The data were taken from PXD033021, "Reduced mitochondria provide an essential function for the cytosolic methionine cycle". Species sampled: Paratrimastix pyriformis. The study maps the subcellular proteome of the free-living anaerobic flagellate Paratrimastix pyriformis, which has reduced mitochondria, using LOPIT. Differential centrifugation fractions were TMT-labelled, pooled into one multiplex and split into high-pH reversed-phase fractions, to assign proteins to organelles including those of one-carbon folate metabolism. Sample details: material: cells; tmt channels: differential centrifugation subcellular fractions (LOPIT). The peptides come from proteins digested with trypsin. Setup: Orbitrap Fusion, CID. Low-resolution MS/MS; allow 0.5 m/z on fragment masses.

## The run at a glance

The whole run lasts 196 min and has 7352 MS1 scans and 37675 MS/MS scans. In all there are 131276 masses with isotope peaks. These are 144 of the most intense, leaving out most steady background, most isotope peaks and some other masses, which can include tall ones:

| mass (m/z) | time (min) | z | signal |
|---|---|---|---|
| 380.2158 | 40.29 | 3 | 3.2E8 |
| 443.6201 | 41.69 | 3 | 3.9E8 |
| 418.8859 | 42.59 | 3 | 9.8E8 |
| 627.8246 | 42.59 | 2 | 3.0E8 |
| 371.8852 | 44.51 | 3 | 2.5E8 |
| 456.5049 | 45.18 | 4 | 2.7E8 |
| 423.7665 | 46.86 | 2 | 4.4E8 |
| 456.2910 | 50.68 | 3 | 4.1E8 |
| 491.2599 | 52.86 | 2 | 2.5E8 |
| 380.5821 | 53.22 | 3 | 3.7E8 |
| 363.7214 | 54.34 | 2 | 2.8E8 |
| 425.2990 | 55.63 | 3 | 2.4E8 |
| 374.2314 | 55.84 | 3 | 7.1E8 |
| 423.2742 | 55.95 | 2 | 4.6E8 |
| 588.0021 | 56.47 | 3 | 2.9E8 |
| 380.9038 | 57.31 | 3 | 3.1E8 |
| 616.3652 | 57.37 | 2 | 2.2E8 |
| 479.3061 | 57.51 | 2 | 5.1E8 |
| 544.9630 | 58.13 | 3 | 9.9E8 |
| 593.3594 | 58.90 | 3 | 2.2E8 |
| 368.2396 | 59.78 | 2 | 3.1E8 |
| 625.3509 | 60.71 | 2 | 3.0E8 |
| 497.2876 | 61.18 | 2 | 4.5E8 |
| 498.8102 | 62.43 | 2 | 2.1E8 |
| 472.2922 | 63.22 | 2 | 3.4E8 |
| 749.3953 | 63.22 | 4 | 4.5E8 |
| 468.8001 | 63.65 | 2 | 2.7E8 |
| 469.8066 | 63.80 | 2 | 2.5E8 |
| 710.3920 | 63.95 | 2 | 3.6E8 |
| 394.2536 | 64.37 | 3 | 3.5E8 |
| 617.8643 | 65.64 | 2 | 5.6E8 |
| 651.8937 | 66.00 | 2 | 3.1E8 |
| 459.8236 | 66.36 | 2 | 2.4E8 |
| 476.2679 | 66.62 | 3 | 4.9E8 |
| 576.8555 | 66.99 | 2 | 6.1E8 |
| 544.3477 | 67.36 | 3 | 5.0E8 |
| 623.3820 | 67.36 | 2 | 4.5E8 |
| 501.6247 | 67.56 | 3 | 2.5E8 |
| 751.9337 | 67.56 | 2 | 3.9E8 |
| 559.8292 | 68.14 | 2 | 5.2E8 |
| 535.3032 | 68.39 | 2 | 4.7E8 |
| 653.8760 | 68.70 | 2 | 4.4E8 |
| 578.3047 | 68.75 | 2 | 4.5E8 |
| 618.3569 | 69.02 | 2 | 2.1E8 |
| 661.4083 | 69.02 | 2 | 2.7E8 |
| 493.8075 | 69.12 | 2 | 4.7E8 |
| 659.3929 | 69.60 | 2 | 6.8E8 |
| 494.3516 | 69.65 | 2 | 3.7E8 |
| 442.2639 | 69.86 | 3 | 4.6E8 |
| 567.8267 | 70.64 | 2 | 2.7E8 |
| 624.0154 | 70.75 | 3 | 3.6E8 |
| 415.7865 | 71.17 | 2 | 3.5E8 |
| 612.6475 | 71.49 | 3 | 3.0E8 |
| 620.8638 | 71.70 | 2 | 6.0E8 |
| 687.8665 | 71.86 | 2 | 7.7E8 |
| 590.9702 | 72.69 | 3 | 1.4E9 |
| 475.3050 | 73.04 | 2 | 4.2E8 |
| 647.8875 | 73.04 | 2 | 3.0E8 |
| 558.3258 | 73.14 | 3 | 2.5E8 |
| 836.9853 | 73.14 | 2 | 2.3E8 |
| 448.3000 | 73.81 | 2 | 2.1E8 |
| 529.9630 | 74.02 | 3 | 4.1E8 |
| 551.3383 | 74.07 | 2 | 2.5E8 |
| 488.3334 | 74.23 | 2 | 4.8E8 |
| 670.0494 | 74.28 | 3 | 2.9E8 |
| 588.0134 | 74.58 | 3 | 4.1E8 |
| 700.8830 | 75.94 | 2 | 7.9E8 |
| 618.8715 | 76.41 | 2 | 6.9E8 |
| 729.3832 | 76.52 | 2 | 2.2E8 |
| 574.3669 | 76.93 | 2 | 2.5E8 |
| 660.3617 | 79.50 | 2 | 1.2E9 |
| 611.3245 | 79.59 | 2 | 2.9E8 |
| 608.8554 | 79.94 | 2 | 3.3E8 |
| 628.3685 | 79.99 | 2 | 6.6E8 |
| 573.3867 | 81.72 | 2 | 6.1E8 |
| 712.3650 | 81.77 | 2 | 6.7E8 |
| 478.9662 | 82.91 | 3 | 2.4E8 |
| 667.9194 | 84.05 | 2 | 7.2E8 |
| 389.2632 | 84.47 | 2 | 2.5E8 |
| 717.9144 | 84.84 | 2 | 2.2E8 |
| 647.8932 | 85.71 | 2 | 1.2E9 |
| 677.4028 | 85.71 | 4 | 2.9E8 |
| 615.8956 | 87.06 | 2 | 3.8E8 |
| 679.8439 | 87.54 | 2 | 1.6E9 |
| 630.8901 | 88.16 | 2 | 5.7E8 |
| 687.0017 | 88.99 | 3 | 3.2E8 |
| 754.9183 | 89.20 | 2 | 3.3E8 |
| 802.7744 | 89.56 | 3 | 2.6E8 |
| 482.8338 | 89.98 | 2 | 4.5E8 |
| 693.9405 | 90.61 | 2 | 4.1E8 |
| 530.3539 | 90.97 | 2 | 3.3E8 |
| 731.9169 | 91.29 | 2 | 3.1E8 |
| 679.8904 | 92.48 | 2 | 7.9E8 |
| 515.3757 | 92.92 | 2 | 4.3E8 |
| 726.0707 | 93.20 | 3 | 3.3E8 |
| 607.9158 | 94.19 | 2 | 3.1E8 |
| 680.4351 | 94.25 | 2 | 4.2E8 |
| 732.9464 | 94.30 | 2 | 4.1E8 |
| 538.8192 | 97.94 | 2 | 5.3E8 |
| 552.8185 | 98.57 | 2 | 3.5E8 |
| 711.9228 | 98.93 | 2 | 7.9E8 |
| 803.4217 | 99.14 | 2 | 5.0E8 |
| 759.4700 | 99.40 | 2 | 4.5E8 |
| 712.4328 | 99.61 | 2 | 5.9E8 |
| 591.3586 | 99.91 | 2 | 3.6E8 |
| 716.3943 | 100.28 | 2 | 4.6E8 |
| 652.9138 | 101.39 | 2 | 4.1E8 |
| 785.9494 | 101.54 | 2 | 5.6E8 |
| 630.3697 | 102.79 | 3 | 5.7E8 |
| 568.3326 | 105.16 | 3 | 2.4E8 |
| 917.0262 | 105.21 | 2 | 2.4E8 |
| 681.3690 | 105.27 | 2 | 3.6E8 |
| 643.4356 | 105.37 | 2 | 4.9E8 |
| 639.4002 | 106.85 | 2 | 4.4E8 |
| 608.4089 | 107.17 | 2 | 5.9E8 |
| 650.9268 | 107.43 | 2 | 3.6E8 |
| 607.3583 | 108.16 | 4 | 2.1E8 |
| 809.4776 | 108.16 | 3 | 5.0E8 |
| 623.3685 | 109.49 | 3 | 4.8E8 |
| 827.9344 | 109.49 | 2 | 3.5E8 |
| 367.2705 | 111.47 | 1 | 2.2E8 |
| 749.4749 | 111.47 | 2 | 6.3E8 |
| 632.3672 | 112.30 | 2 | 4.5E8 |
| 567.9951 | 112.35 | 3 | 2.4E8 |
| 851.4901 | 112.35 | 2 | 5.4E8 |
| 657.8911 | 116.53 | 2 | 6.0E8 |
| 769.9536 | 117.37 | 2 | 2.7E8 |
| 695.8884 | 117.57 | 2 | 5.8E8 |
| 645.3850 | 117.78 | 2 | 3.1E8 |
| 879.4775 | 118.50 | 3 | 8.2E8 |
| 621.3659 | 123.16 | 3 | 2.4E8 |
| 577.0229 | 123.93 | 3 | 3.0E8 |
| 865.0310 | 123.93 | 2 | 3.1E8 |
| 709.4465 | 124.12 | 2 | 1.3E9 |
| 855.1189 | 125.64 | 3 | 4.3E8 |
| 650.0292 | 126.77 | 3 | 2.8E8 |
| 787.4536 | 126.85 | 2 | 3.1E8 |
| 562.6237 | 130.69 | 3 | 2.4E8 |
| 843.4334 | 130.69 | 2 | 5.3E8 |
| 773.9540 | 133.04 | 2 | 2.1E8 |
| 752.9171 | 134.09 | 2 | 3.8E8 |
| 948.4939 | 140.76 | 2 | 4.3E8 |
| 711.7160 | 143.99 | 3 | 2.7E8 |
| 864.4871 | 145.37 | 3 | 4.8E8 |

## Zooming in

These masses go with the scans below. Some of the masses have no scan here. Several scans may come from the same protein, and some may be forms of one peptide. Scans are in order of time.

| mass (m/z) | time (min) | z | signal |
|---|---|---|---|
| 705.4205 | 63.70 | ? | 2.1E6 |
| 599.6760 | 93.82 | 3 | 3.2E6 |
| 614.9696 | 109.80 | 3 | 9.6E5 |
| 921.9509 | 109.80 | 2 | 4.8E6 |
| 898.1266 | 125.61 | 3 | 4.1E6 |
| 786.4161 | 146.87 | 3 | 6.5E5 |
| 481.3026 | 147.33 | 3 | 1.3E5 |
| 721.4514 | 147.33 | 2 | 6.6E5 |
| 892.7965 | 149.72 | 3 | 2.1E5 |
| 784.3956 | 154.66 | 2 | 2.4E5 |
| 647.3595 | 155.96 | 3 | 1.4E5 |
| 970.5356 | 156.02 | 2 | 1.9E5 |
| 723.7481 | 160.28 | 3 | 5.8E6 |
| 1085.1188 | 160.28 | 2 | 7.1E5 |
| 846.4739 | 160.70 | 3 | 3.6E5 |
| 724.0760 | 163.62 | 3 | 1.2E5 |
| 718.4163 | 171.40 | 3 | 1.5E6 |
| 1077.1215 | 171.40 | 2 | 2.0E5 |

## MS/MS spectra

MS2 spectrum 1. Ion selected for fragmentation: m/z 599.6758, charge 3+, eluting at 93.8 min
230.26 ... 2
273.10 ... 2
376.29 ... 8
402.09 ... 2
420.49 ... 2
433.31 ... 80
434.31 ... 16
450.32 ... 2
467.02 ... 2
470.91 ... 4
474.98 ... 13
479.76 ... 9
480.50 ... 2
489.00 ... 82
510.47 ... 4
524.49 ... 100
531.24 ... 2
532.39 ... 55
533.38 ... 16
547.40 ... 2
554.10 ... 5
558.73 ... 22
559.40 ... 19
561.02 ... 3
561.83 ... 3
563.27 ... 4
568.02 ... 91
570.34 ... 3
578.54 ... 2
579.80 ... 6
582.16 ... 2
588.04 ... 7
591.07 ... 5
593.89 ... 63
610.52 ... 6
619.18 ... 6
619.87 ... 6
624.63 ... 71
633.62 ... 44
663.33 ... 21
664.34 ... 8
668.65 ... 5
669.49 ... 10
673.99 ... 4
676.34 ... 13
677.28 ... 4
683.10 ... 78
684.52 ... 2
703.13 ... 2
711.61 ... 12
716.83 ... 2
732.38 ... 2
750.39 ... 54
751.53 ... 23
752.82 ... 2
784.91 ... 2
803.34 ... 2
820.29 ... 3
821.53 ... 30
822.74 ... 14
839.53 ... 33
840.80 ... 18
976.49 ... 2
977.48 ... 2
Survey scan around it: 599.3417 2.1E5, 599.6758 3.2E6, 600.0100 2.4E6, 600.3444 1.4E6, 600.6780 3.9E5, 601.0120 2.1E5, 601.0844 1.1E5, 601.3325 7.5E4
Top candidate: (+229.16)-YGLIYHASMVGK(+229.16) 99%
From: Nucleolar protein 58 (PAPYR_4660, A0ABQ8URK7)
What each peak is:
- 376.29: y1
- 433.31: y2
- 434.31: y2 iso1
- 470.91: y7-H2O++
- 479.76: y7++ or b6-H2O++
- 489.00: b6++
- 524.49: b7++
- 532.39: y3
- 533.38: y3 iso1
- 558.73: b8-H2O++
- 563.27: b3
- 568.02: b8++
- 593.89: precursor-H2O+++
- 633.62: b9++
- 663.33: y4
- 664.34: y4 iso1
- 673.99: b10-H2O++
- 676.34: b4
- 677.28: b4 iso1
- 683.10: b10++
- 711.61: b11++
- 732.38: y5-H2O
- 750.39: y5
- 751.53: y5 iso1
- 821.53: y6
- 839.53: b5

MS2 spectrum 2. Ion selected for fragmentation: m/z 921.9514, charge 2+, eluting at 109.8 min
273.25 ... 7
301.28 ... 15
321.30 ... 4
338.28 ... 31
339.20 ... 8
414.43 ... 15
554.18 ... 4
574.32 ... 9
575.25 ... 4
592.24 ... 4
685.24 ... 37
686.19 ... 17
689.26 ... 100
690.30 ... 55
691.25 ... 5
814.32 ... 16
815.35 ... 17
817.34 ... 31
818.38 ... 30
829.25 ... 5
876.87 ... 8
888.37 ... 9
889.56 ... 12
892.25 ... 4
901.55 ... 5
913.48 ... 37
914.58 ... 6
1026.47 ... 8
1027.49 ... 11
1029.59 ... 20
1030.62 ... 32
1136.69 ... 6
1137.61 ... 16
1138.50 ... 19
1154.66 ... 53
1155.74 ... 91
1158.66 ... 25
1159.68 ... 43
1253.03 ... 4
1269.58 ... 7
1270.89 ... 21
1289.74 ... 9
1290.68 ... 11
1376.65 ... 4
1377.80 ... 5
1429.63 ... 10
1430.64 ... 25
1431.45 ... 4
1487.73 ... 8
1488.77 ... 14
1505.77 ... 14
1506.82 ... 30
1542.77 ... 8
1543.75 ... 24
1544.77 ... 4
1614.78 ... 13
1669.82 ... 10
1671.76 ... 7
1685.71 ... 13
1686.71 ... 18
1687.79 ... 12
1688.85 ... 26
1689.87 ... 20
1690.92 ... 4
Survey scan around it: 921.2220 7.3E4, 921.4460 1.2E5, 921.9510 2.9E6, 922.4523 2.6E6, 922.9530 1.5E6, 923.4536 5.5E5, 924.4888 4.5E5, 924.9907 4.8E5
Top candidate: (+229.16)-ALC(+57.02)DQVIEMSEYR 99%
From: Nucleolar protein 58 (PAPYR_4660, A0ABQ8URK7)
What each peak is:
- 273.25: a1
- 301.28: b1
- 321.30: y2-NH3
- 338.28: y2
- 414.43: b2
- 554.18: y4
- 574.32: b3
- 575.25: b3 iso1
- 685.24: y5
- 686.19: y5 iso1
- 689.26: b4
- 690.30: b4 iso1
- 814.32: y6
- 817.34: b5
- 1026.47: y8
- 1029.59: b7
- 1136.69: y9-H2O
- 1137.61: y9-NH3
- 1154.66: y9
- 1158.66: b8
- 1269.58: y10
- 1289.74: b9
- 1376.65: b10
- 1429.63: y11
- 1487.73: b11-H2O
- 1488.77: b11-NH3
- 1505.77: b11
- 1542.77: y12

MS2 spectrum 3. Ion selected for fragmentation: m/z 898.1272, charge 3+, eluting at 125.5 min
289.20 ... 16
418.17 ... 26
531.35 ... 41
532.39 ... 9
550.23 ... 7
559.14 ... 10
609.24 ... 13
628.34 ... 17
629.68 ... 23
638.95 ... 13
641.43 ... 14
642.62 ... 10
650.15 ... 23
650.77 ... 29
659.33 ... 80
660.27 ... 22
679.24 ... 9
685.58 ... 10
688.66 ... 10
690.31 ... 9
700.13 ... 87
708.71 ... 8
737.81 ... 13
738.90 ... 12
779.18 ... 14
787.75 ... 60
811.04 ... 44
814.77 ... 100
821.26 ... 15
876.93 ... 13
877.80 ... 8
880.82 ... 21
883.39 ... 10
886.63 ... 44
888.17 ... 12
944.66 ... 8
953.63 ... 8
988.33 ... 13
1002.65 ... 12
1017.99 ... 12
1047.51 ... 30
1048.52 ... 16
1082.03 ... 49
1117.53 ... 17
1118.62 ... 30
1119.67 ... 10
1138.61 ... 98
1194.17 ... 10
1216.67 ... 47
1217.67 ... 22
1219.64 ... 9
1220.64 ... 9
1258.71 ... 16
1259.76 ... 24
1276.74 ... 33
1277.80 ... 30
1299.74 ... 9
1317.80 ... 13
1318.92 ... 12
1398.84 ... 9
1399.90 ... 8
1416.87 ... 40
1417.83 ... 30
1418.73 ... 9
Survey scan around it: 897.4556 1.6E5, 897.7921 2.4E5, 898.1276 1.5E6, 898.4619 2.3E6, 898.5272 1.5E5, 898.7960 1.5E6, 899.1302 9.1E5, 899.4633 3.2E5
Top candidate: (+229.16)-VDALGESTDVTVGTAM(+15.99)LQQLENR 99%
From: Nucleolar protein 58 (PAPYR_4660, A0ABQ8URK7)
What each peak is:
- 289.20: y2
- 418.17: y3
- 531.35: y4
- 532.39: y4 iso1
- 628.34: b4
- 638.95: y11++
- 641.43: y5-H2O
- 659.33: y5
- 660.27: y5 iso1
- 685.58: b5
- 688.66: y12++
- 700.13: b12-H2O++
- 737.81: b13++
- 779.18: b14-H2O++
- 787.75: y6 or b14++
- 814.77: b15-H2O++ or b6
- 883.39: b7-H2O or y7-NH3
- 944.66: b17-H2O++
- 953.63: b17++
- 1002.65: b8
- 1017.99: b18++
- 1047.51: y8
- 1048.52: y8 iso1
- 1082.03: b19++
- 1117.53: b9
- 1118.62: y9
- 1119.67: y9 iso1
- 1216.67: b10
- 1217.67: b10 iso1
- 1219.64: y10
- 1259.76: b22++
- 1276.74: y11
- 1277.80: y11 iso1
- 1299.74: b11-H2O
- 1317.80: b11
- 1318.92: b11 iso1
- 1416.87: b12
- 1417.83: b12 iso1

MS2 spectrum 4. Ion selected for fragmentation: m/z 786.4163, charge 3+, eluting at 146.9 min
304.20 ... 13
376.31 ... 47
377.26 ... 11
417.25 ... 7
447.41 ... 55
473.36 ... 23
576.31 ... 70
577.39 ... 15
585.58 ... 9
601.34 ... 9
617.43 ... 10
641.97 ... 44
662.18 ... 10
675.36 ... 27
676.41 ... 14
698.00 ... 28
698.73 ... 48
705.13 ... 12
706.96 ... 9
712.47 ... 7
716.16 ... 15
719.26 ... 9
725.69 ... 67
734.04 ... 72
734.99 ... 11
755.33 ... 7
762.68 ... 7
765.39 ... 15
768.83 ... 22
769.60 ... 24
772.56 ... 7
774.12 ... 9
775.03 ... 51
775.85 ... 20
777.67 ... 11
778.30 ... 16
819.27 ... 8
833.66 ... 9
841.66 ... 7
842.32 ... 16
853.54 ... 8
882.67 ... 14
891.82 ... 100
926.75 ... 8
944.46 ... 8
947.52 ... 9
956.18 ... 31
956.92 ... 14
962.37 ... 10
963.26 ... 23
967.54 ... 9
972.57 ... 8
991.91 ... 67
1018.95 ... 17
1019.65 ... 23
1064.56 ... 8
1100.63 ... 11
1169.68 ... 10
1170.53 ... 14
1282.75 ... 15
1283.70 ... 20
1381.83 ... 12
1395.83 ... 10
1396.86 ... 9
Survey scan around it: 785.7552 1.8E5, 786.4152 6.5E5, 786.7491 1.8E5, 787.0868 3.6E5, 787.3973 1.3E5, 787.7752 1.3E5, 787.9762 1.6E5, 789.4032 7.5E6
Top candidate: (+229.16)-C(+57.02)LTTDFSDILATDVEAK(+229.16) 99%
From: Nucleolar protein 58 (PAPYR_4660, A0ABQ8URK7)
What each peak is:
- 376.31: y1
- 377.26: y1 iso1
- 447.41: y2
- 576.31: y3 or a3
- 585.58: b8++
- 641.97: b9++
- 675.36: y4
- 676.41: y4 iso1
- 698.73: b10++
- 734.04: b11++
- 769.60: y12++
- 772.56: y5-H2O
- 842.32: b13++
- 882.67: b14-H2O++
- 891.82: b14++ or y6
- 944.46: y7-H2O
- 956.18: b15++
- 962.37: y7
- 967.54: b6
- 991.91: b16++
- 1169.68: b8
- 1282.75: b9
- 1395.83: b10
- 1396.86: b10 iso1

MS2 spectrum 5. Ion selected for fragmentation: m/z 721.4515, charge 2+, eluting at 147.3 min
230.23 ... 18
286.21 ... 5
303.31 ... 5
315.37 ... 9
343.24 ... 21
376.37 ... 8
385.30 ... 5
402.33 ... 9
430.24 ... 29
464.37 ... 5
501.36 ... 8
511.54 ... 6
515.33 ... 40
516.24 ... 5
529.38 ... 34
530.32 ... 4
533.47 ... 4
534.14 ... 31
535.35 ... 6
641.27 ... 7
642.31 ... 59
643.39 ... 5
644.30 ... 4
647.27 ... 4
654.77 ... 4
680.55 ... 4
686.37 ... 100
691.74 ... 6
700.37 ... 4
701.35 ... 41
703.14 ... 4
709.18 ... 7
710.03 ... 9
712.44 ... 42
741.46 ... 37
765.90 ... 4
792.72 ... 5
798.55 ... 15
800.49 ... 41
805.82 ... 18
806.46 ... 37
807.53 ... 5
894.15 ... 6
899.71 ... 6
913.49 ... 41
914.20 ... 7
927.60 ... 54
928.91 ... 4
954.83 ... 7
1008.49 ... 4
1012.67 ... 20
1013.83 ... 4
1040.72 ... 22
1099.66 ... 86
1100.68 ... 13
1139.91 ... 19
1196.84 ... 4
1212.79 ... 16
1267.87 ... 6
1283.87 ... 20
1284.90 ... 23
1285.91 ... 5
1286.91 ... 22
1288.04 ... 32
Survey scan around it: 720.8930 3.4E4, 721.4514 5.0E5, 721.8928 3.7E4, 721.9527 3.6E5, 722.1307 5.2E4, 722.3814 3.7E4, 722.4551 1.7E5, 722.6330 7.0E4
Top candidate: (+229.16)-LSVLVGELVGAR 99%
From: Nucleolar protein 58 (PAPYR_4660, A0ABQ8URK7)
What each peak is:
- 286.21: y3-NH3
- 303.31: y3
- 315.37: a1
- 343.24: b1
- 385.30: y4-NH3
- 402.33: y4 or a2
- 430.24: b2
- 501.36: a3
- 511.54: b3-H2O
- 515.33: y5
- 516.24: y5 iso1
- 529.38: b3
- 530.32: b3 iso1
- 642.31: b4
- 643.39: b4 iso1
- 701.35: y7
- 712.44: precursor-H2O++
- 741.46: b5
- 798.55: b6
- 800.49: y8
- 913.49: y9
- 927.60: b7
- 1012.67: y10
- 1013.83: y10 iso1
- 1040.72: b8
- 1099.66: y11
- 1100.68: y11 iso1
- 1139.91: b9
- 1196.84: b10
- 1267.87: b11

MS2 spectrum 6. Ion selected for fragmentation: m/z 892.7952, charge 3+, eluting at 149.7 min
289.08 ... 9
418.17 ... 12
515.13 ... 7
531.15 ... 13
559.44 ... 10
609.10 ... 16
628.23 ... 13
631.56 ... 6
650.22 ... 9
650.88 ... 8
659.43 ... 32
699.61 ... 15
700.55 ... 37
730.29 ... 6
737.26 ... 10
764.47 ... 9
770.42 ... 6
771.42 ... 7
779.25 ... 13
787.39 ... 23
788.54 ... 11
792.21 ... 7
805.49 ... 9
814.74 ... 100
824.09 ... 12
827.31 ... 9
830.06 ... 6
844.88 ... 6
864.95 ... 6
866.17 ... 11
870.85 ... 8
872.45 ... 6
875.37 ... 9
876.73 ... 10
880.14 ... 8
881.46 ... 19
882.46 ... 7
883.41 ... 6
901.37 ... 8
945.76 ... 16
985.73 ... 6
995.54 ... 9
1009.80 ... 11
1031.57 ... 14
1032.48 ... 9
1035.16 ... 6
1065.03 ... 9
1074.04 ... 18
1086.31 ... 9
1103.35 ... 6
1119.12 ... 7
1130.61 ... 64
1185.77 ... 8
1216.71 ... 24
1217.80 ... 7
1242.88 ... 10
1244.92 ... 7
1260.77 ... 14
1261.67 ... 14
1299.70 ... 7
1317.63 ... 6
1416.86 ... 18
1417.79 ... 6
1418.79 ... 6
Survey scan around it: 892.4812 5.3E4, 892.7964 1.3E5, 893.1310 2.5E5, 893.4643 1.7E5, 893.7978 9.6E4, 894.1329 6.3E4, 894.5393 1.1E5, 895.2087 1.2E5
Compared with scan 3, the neutral mass is about 16.00 Da lighter. Recurring here: that scan's b10, b11, b12, y2, y3, y4 and y5. Moved by the same mass, divided by the ion's charge: that scan's b17++ to 945.76, b18++ to 1009.80, b19++ to 1074.04, y8 to 1031.57, y11 to 1260.77.
Top candidate: (+229.16)-VDALGESTDVTVGTAMLQQLENR 99%
From: Nucleolar protein 58 (PAPYR_4660, A0ABQ8URK7)
What each peak is:
- 289.08: y2
- 418.17: y3
- 531.15: y4
- 559.44: b9++
- 609.10: b10++
- 659.43: y5
- 737.26: b13++
- 770.42: y6-NH3
- 771.42: y14-H2O++
- 779.25: b14-H2O++
- 787.39: y6
- 788.54: y6 iso1
- 814.74: b15-H2O++ or b6
- 901.37: b7
- 945.76: b17++
- 1009.80: b18++
- 1031.57: y8
- 1032.48: y8 iso1
- 1074.04: b19++
- 1185.77: b21-H2O++ or y10-H2O
- 1216.71: b10
- 1217.80: b10 iso1
- 1242.88: b22-H2O++
- 1260.77: y11
- 1261.67: y11 iso1
- 1299.70: b11-H2O
- 1317.63: b11
- 1416.86: b12
- 1417.79: b12 iso1

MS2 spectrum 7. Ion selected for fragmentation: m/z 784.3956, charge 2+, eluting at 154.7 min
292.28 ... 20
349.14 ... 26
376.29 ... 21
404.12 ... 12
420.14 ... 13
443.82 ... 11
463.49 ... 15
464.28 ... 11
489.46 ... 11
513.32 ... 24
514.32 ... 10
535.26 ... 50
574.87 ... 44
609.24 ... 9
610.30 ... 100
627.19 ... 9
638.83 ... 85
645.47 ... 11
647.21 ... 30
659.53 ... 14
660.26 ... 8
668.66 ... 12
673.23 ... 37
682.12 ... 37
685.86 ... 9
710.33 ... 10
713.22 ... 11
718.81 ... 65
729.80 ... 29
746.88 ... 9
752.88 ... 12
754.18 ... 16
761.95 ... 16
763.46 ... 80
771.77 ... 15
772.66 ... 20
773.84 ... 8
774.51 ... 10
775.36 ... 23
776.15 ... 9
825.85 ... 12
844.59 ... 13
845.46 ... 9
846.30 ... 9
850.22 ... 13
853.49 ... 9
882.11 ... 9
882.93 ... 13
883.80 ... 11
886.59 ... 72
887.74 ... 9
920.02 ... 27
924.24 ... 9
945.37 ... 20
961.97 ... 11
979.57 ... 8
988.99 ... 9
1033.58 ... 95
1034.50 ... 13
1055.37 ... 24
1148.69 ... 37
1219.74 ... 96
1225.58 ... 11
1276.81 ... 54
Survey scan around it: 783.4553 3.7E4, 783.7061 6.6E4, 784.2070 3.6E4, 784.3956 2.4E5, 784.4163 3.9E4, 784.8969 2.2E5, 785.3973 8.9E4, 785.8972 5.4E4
Top candidate: (+229.16)-LGINC(+57.02)VFDAGC(+57.02)L 99%
From: Nucleolar protein 58 (PAPYR_4660, A0ABQ8URK7)
What each peak is:
- 292.28: y2
- 349.14: y3
- 420.14: y4
- 513.32: b3
- 514.32: b3 iso1
- 535.26: y5
- 610.30: b4-NH3
- 682.12: y6
- 775.36: precursor-H2O++
- 886.59: b6
- 887.74: b6 iso1
- 1033.58: b7
- 1034.50: b7 iso1
- 1055.37: y9
- 1148.69: b8
- 1219.74: b9
- 1225.58: y11
- 1276.81: b10

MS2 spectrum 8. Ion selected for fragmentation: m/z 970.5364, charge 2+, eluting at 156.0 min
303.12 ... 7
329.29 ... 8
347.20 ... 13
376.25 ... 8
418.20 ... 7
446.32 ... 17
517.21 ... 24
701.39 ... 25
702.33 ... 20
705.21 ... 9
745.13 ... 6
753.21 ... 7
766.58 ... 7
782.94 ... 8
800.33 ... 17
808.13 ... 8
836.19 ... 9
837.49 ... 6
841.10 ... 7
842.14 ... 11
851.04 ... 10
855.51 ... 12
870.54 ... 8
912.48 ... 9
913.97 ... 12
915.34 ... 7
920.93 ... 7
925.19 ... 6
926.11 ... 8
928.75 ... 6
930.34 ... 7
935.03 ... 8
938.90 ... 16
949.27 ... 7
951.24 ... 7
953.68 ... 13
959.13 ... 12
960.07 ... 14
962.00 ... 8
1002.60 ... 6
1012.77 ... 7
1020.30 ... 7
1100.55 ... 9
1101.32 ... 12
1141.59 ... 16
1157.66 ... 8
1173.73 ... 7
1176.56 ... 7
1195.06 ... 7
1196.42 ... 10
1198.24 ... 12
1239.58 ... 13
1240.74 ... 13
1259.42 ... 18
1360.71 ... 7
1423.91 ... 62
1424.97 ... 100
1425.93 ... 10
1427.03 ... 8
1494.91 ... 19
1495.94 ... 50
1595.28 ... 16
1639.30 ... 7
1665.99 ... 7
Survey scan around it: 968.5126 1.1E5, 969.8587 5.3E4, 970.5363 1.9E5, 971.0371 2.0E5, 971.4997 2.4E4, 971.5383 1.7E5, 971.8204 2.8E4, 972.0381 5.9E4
Against scan 5, the neutral mass is about 498.17 Da heavier. Recurring here: scan 5's y3, y7, y8 and y10. Shifted by that mass: scan 5's b2 to 928.75 (b9 here), b5 to 1239.58 (b12 here).
Top candidate: M(+15.99)QAVAPNLSVLVGELVGAR 99%
From: Nucleolar protein 58 (PAPYR_4660, A0ABQ8URK7)
What each peak is:
- 303.12: y3
- 329.29: b3-H2O
- 347.20: b3
- 418.20: a4
- 446.32: b4
- 517.21: b5
- 701.39: y7
- 800.33: y8
- 928.75: b9
- 1012.77: y10
- 1239.58: b12
- 1240.74: b12 iso1
- 1423.91: y14
- 1494.91: y15

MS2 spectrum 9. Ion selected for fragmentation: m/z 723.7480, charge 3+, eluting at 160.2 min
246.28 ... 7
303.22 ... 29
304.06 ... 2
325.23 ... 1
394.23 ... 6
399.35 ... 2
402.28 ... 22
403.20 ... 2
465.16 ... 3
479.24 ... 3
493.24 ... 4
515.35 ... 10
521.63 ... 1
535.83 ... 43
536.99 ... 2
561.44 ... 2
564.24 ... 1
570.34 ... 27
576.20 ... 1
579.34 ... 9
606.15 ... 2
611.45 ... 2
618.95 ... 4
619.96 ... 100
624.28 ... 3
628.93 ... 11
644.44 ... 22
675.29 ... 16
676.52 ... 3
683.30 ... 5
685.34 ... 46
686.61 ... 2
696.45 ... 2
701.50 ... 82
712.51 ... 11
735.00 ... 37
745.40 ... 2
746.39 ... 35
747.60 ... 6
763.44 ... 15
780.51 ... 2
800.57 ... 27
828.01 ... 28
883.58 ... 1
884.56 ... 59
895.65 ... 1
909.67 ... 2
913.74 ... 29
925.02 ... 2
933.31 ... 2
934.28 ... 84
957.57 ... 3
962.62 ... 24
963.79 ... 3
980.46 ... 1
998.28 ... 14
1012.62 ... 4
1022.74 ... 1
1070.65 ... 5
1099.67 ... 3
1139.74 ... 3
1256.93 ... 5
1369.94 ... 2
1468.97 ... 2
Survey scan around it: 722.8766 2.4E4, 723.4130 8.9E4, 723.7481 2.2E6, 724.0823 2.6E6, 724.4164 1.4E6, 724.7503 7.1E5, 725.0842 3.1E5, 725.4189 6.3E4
Relative to scan 8, this peptide measures about 229.16 Da heavier. The peaks in common include that scan's y3, y7, y8 and y10. Shifted by that mass: scan 8's b4 to 675.29, b5 to 746.39, b12 to 1468.97.
Top candidate: (+229.16)-M(+15.99)QAVAPNLSVLVGELVGAR 99%
From: Nucleolar protein 58 (PAPYR_4660, A0ABQ8URK7)
What each peak is:
- 246.28: y2
- 303.22: y3
- 402.28: y4
- 403.20: y4 iso1
- 515.35: y5
- 535.83: b8++
- 570.34: b9-H2O++
- 579.34: b9++
- 619.96: b10-H2O++
- 628.93: b10++
- 644.44: y6
- 675.29: b4
- 683.30: y7-H2O
- 685.34: b11++
- 701.50: y7
- 712.51: y14++
- 735.00: b12++
- 746.39: b5
- 763.44: b13++
- 800.57: y8
- 828.01: b14++
- 884.56: b15++
- 913.74: y9
- 934.28: b16++
- 957.57: b7
- 962.62: b17++
- 998.28: b18++
- 1012.62: y10
- 1070.65: b8
- 1099.67: y11
- 1139.74: b9-H2O
- 1256.93: b10
- 1468.97: b12

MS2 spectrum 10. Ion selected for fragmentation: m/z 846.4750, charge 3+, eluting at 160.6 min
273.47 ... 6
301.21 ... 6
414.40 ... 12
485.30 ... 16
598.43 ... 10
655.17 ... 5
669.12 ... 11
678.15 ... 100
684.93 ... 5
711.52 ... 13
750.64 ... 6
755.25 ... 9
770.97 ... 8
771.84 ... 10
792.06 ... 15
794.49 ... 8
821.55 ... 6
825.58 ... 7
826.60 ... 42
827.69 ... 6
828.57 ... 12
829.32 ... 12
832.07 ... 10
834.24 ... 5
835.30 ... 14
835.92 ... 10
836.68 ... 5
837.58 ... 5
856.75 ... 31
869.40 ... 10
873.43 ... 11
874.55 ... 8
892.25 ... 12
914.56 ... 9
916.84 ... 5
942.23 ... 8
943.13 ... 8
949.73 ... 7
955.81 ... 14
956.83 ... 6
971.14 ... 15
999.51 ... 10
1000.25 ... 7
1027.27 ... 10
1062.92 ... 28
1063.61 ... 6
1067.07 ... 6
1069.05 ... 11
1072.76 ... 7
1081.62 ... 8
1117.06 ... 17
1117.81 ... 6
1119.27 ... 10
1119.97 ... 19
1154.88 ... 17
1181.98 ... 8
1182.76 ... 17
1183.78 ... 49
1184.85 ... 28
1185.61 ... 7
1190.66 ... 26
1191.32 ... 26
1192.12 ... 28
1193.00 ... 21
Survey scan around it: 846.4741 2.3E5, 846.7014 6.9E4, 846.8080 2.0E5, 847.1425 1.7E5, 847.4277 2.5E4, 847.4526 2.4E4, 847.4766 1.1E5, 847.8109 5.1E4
Top candidate: (+229.16)-AIALLDELDK(+229.16)ELNTYAMR 99%
From: Nucleolar protein 58 (PAPYR_4660, A0ABQ8URK7)
What each peak is:
- 301.21: b1
- 414.40: b2
- 485.30: b3
- 598.43: b4
- 669.12: y9-H2O++
- 678.15: y9++
- 711.52: b5
- 755.25: y6
- 770.97: b10++
- 792.06: y11++
- 826.60: b6
- 827.69: b6 iso1
- 835.92: b11++
- 856.75: y12++
- 892.25: b12++
- 955.81: b7
- 956.83: b7 iso1
- 999.51: b14++
- 1027.27: y15++
- 1062.92: y16++
- 1117.06: b16++
- 1119.27: y17++
- 1183.78: b9
- 1184.85: b9 iso1

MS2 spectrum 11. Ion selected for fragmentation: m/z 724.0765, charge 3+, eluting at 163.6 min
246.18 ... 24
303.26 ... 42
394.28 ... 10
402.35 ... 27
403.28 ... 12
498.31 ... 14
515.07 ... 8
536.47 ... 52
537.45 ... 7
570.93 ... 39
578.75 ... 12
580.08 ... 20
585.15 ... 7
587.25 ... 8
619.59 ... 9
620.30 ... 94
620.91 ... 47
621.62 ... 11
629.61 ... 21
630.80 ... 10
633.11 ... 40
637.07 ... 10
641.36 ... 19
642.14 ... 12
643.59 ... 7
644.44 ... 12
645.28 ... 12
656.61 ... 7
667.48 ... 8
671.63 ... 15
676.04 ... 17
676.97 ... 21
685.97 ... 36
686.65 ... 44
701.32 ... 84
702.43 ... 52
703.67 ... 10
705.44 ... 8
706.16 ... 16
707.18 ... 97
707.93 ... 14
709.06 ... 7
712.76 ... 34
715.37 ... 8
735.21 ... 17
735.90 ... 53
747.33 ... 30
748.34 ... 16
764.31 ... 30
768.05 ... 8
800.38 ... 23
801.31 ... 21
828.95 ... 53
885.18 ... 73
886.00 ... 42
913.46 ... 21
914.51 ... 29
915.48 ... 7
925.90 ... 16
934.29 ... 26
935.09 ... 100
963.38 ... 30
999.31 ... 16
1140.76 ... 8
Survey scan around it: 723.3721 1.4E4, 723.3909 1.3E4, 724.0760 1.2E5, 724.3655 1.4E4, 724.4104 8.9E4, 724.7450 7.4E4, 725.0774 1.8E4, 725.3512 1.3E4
Against scan 9, this peptide measures about 0.99 Da heavier. Recurring here: that scan's y2, y3, y4, y6, y7, y8, y9 and y14++.
Top candidate: (+229.16)-M(+15.99)Q(+0.98)AVAPNLSVLVGELVGAR 80%; else (+229.16)-M(+15.99)QAVAPN(+0.98)LSVLVGELVGAR 15%
The doubt is over which residue is modified.
From: Nucleolar protein 58 (PAPYR_4660, A0ABQ8URK7)
What each peak is (top candidate):
- 246.18: y2
- 303.26: y3
- 402.35: y4
- 570.93: b9-H2O++
- 580.08: b9++
- 620.30: b10-H2O++
- 629.61: b10++
- 644.44: y6
- 676.97: b11-H2O++
- 685.97: b11++
- 701.32: y7
- 712.76: y14++
- 735.90: b12++
- 747.33: b5
- 748.34: b5 iso1
- 764.31: b13++
- 800.38: y8
- 885.18: b15++
- 913.46: y9
- 963.38: b17++

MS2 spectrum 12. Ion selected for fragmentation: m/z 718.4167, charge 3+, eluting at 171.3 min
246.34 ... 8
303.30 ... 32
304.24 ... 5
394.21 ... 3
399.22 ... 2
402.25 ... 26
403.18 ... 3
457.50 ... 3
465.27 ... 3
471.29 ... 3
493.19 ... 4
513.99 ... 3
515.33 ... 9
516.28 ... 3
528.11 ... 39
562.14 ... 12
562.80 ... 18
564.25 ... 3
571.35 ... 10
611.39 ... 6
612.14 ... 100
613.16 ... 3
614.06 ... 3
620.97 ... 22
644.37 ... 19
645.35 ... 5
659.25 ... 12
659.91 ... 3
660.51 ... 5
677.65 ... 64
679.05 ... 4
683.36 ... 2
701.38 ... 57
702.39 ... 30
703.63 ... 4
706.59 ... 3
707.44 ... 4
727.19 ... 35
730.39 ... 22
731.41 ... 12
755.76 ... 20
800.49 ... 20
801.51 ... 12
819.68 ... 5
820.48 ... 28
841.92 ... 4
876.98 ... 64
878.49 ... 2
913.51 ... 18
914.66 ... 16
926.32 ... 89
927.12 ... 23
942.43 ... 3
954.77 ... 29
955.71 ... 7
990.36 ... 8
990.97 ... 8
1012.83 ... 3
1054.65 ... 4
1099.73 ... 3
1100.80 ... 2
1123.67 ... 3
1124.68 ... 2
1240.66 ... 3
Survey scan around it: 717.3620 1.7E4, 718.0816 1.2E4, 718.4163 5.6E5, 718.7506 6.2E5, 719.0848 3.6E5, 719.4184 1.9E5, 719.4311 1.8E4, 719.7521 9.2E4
Compared with scan 9, the neutral mass is about 15.99 Da lighter. The peaks in common include scan 9's y3, y4, y5, y6, y7, y8, y9 and y11. Shifted by that mass, divided by the ion's charge: that scan's b4 to 659.25, b5 to 730.39, b8 to 1054.65, b9++ to 571.35, b10 to 1240.66.
Top candidate: (+229.16)-MQAVAPNLSVLVGELVGAR 99%
From: Nucleolar protein 58 (PAPYR_4660, A0ABQ8URK7)
What each peak is:
- 303.30: y3
- 402.25: y4
- 403.18: y4 iso1
- 457.50: y9++
- 515.33: y5
- 516.28: y5 iso1
- 562.80: b9-H2O++ or b9-NH3++
- 571.35: b9++
- 612.14: b10-H2O++
- 620.97: b10++
- 644.37: y6
- 645.35: y6 iso1
- 659.25: b4
- 677.65: b11++
- 683.36: y7-H2O
- 701.38: y7
- 702.39: y7 iso1
- 727.19: b12++
- 730.39: b5
- 731.41: b5 iso1
- 755.76: b13++
- 800.49: y8
- 801.51: y8 iso1
- 876.98: b15++
- 913.51: y9
- 926.32: b16++
- 954.77: b17++
- 990.36: b18++
- 1054.65: b8
- 1099.73: y11
- 1123.67: b9-H2O
- 1124.68: b9-H2O iso1
- 1240.66: b10

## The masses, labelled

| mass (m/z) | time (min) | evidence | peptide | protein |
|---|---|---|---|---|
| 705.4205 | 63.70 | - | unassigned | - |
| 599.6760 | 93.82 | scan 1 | (+229.16)-YGLIYHASMVGK(+229.16) | Nucleolar protein 58 (A0ABQ8URK7) |
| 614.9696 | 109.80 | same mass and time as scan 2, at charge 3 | (+229.16)-ALC(+57.02)DQVIEMSEYR | Nucleolar protein 58 (A0ABQ8URK7) |
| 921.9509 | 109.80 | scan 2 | (+229.16)-ALC(+57.02)DQVIEMSEYR | Nucleolar protein 58 (A0ABQ8URK7) |
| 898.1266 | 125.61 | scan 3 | (+229.16)-VDALGESTDVTVGTAM(+15.99)LQQLENR | Nucleolar protein 58 (A0ABQ8URK7) |
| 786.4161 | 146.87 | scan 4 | (+229.16)-C(+57.02)LTTDFSDILATDVEAK(+229.16) | Nucleolar protein 58 (A0ABQ8URK7) |
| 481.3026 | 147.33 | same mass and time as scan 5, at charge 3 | (+229.16)-LSVLVGELVGAR | Nucleolar protein 58 (A0ABQ8URK7) |
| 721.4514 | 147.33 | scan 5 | (+229.16)-LSVLVGELVGAR | Nucleolar protein 58 (A0ABQ8URK7) |
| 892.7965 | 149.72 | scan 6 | (+229.16)-VDALGESTDVTVGTAMLQQLENR | Nucleolar protein 58 (A0ABQ8URK7) |
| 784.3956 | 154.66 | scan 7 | (+229.16)-LGINC(+57.02)VFDAGC(+57.02)L | Nucleolar protein 58 (A0ABQ8URK7) |
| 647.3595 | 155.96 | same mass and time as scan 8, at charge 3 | M(+15.99)QAVAPNLSVLVGELVGAR | Nucleolar protein 58 (A0ABQ8URK7) |
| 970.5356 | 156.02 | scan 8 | M(+15.99)QAVAPNLSVLVGELVGAR | Nucleolar protein 58 (A0ABQ8URK7) |
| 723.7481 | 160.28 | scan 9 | (+229.16)-M(+15.99)QAVAPNLSVLVGELVGAR | Nucleolar protein 58 (A0ABQ8URK7) |
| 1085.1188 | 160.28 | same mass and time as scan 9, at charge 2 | (+229.16)-M(+15.99)QAVAPNLSVLVGELVGAR | Nucleolar protein 58 (A0ABQ8URK7) |
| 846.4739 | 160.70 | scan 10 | (+229.16)-AIALLDELDK(+229.16)ELNTYAMR | Nucleolar protein 58 (A0ABQ8URK7) |
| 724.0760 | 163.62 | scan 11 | (+229.16)-M(+15.99)Q(+0.98)AVAPNLSVLVGELVGAR (site uncertain) | Nucleolar protein 58 (A0ABQ8URK7) |
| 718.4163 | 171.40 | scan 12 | (+229.16)-MQAVAPNLSVLVGELVGAR | Nucleolar protein 58 (A0ABQ8URK7) |
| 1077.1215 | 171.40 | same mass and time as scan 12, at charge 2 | (+229.16)-MQAVAPNLSVLVGELVGAR | Nucleolar protein 58 (A0ABQ8URK7) |

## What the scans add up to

- Scans 1, 2, 3, 4, 5, 6, 7, 8, 9, 10, 11 and 12: 8 peptides of Nucleolar protein 58 (PAPYR_4660, A0ABQ8URK7). These scans cover residues 99-110, 159-176, 211-227, 250-262, 273-291, 332-343 and 366-388 of its 445 residues.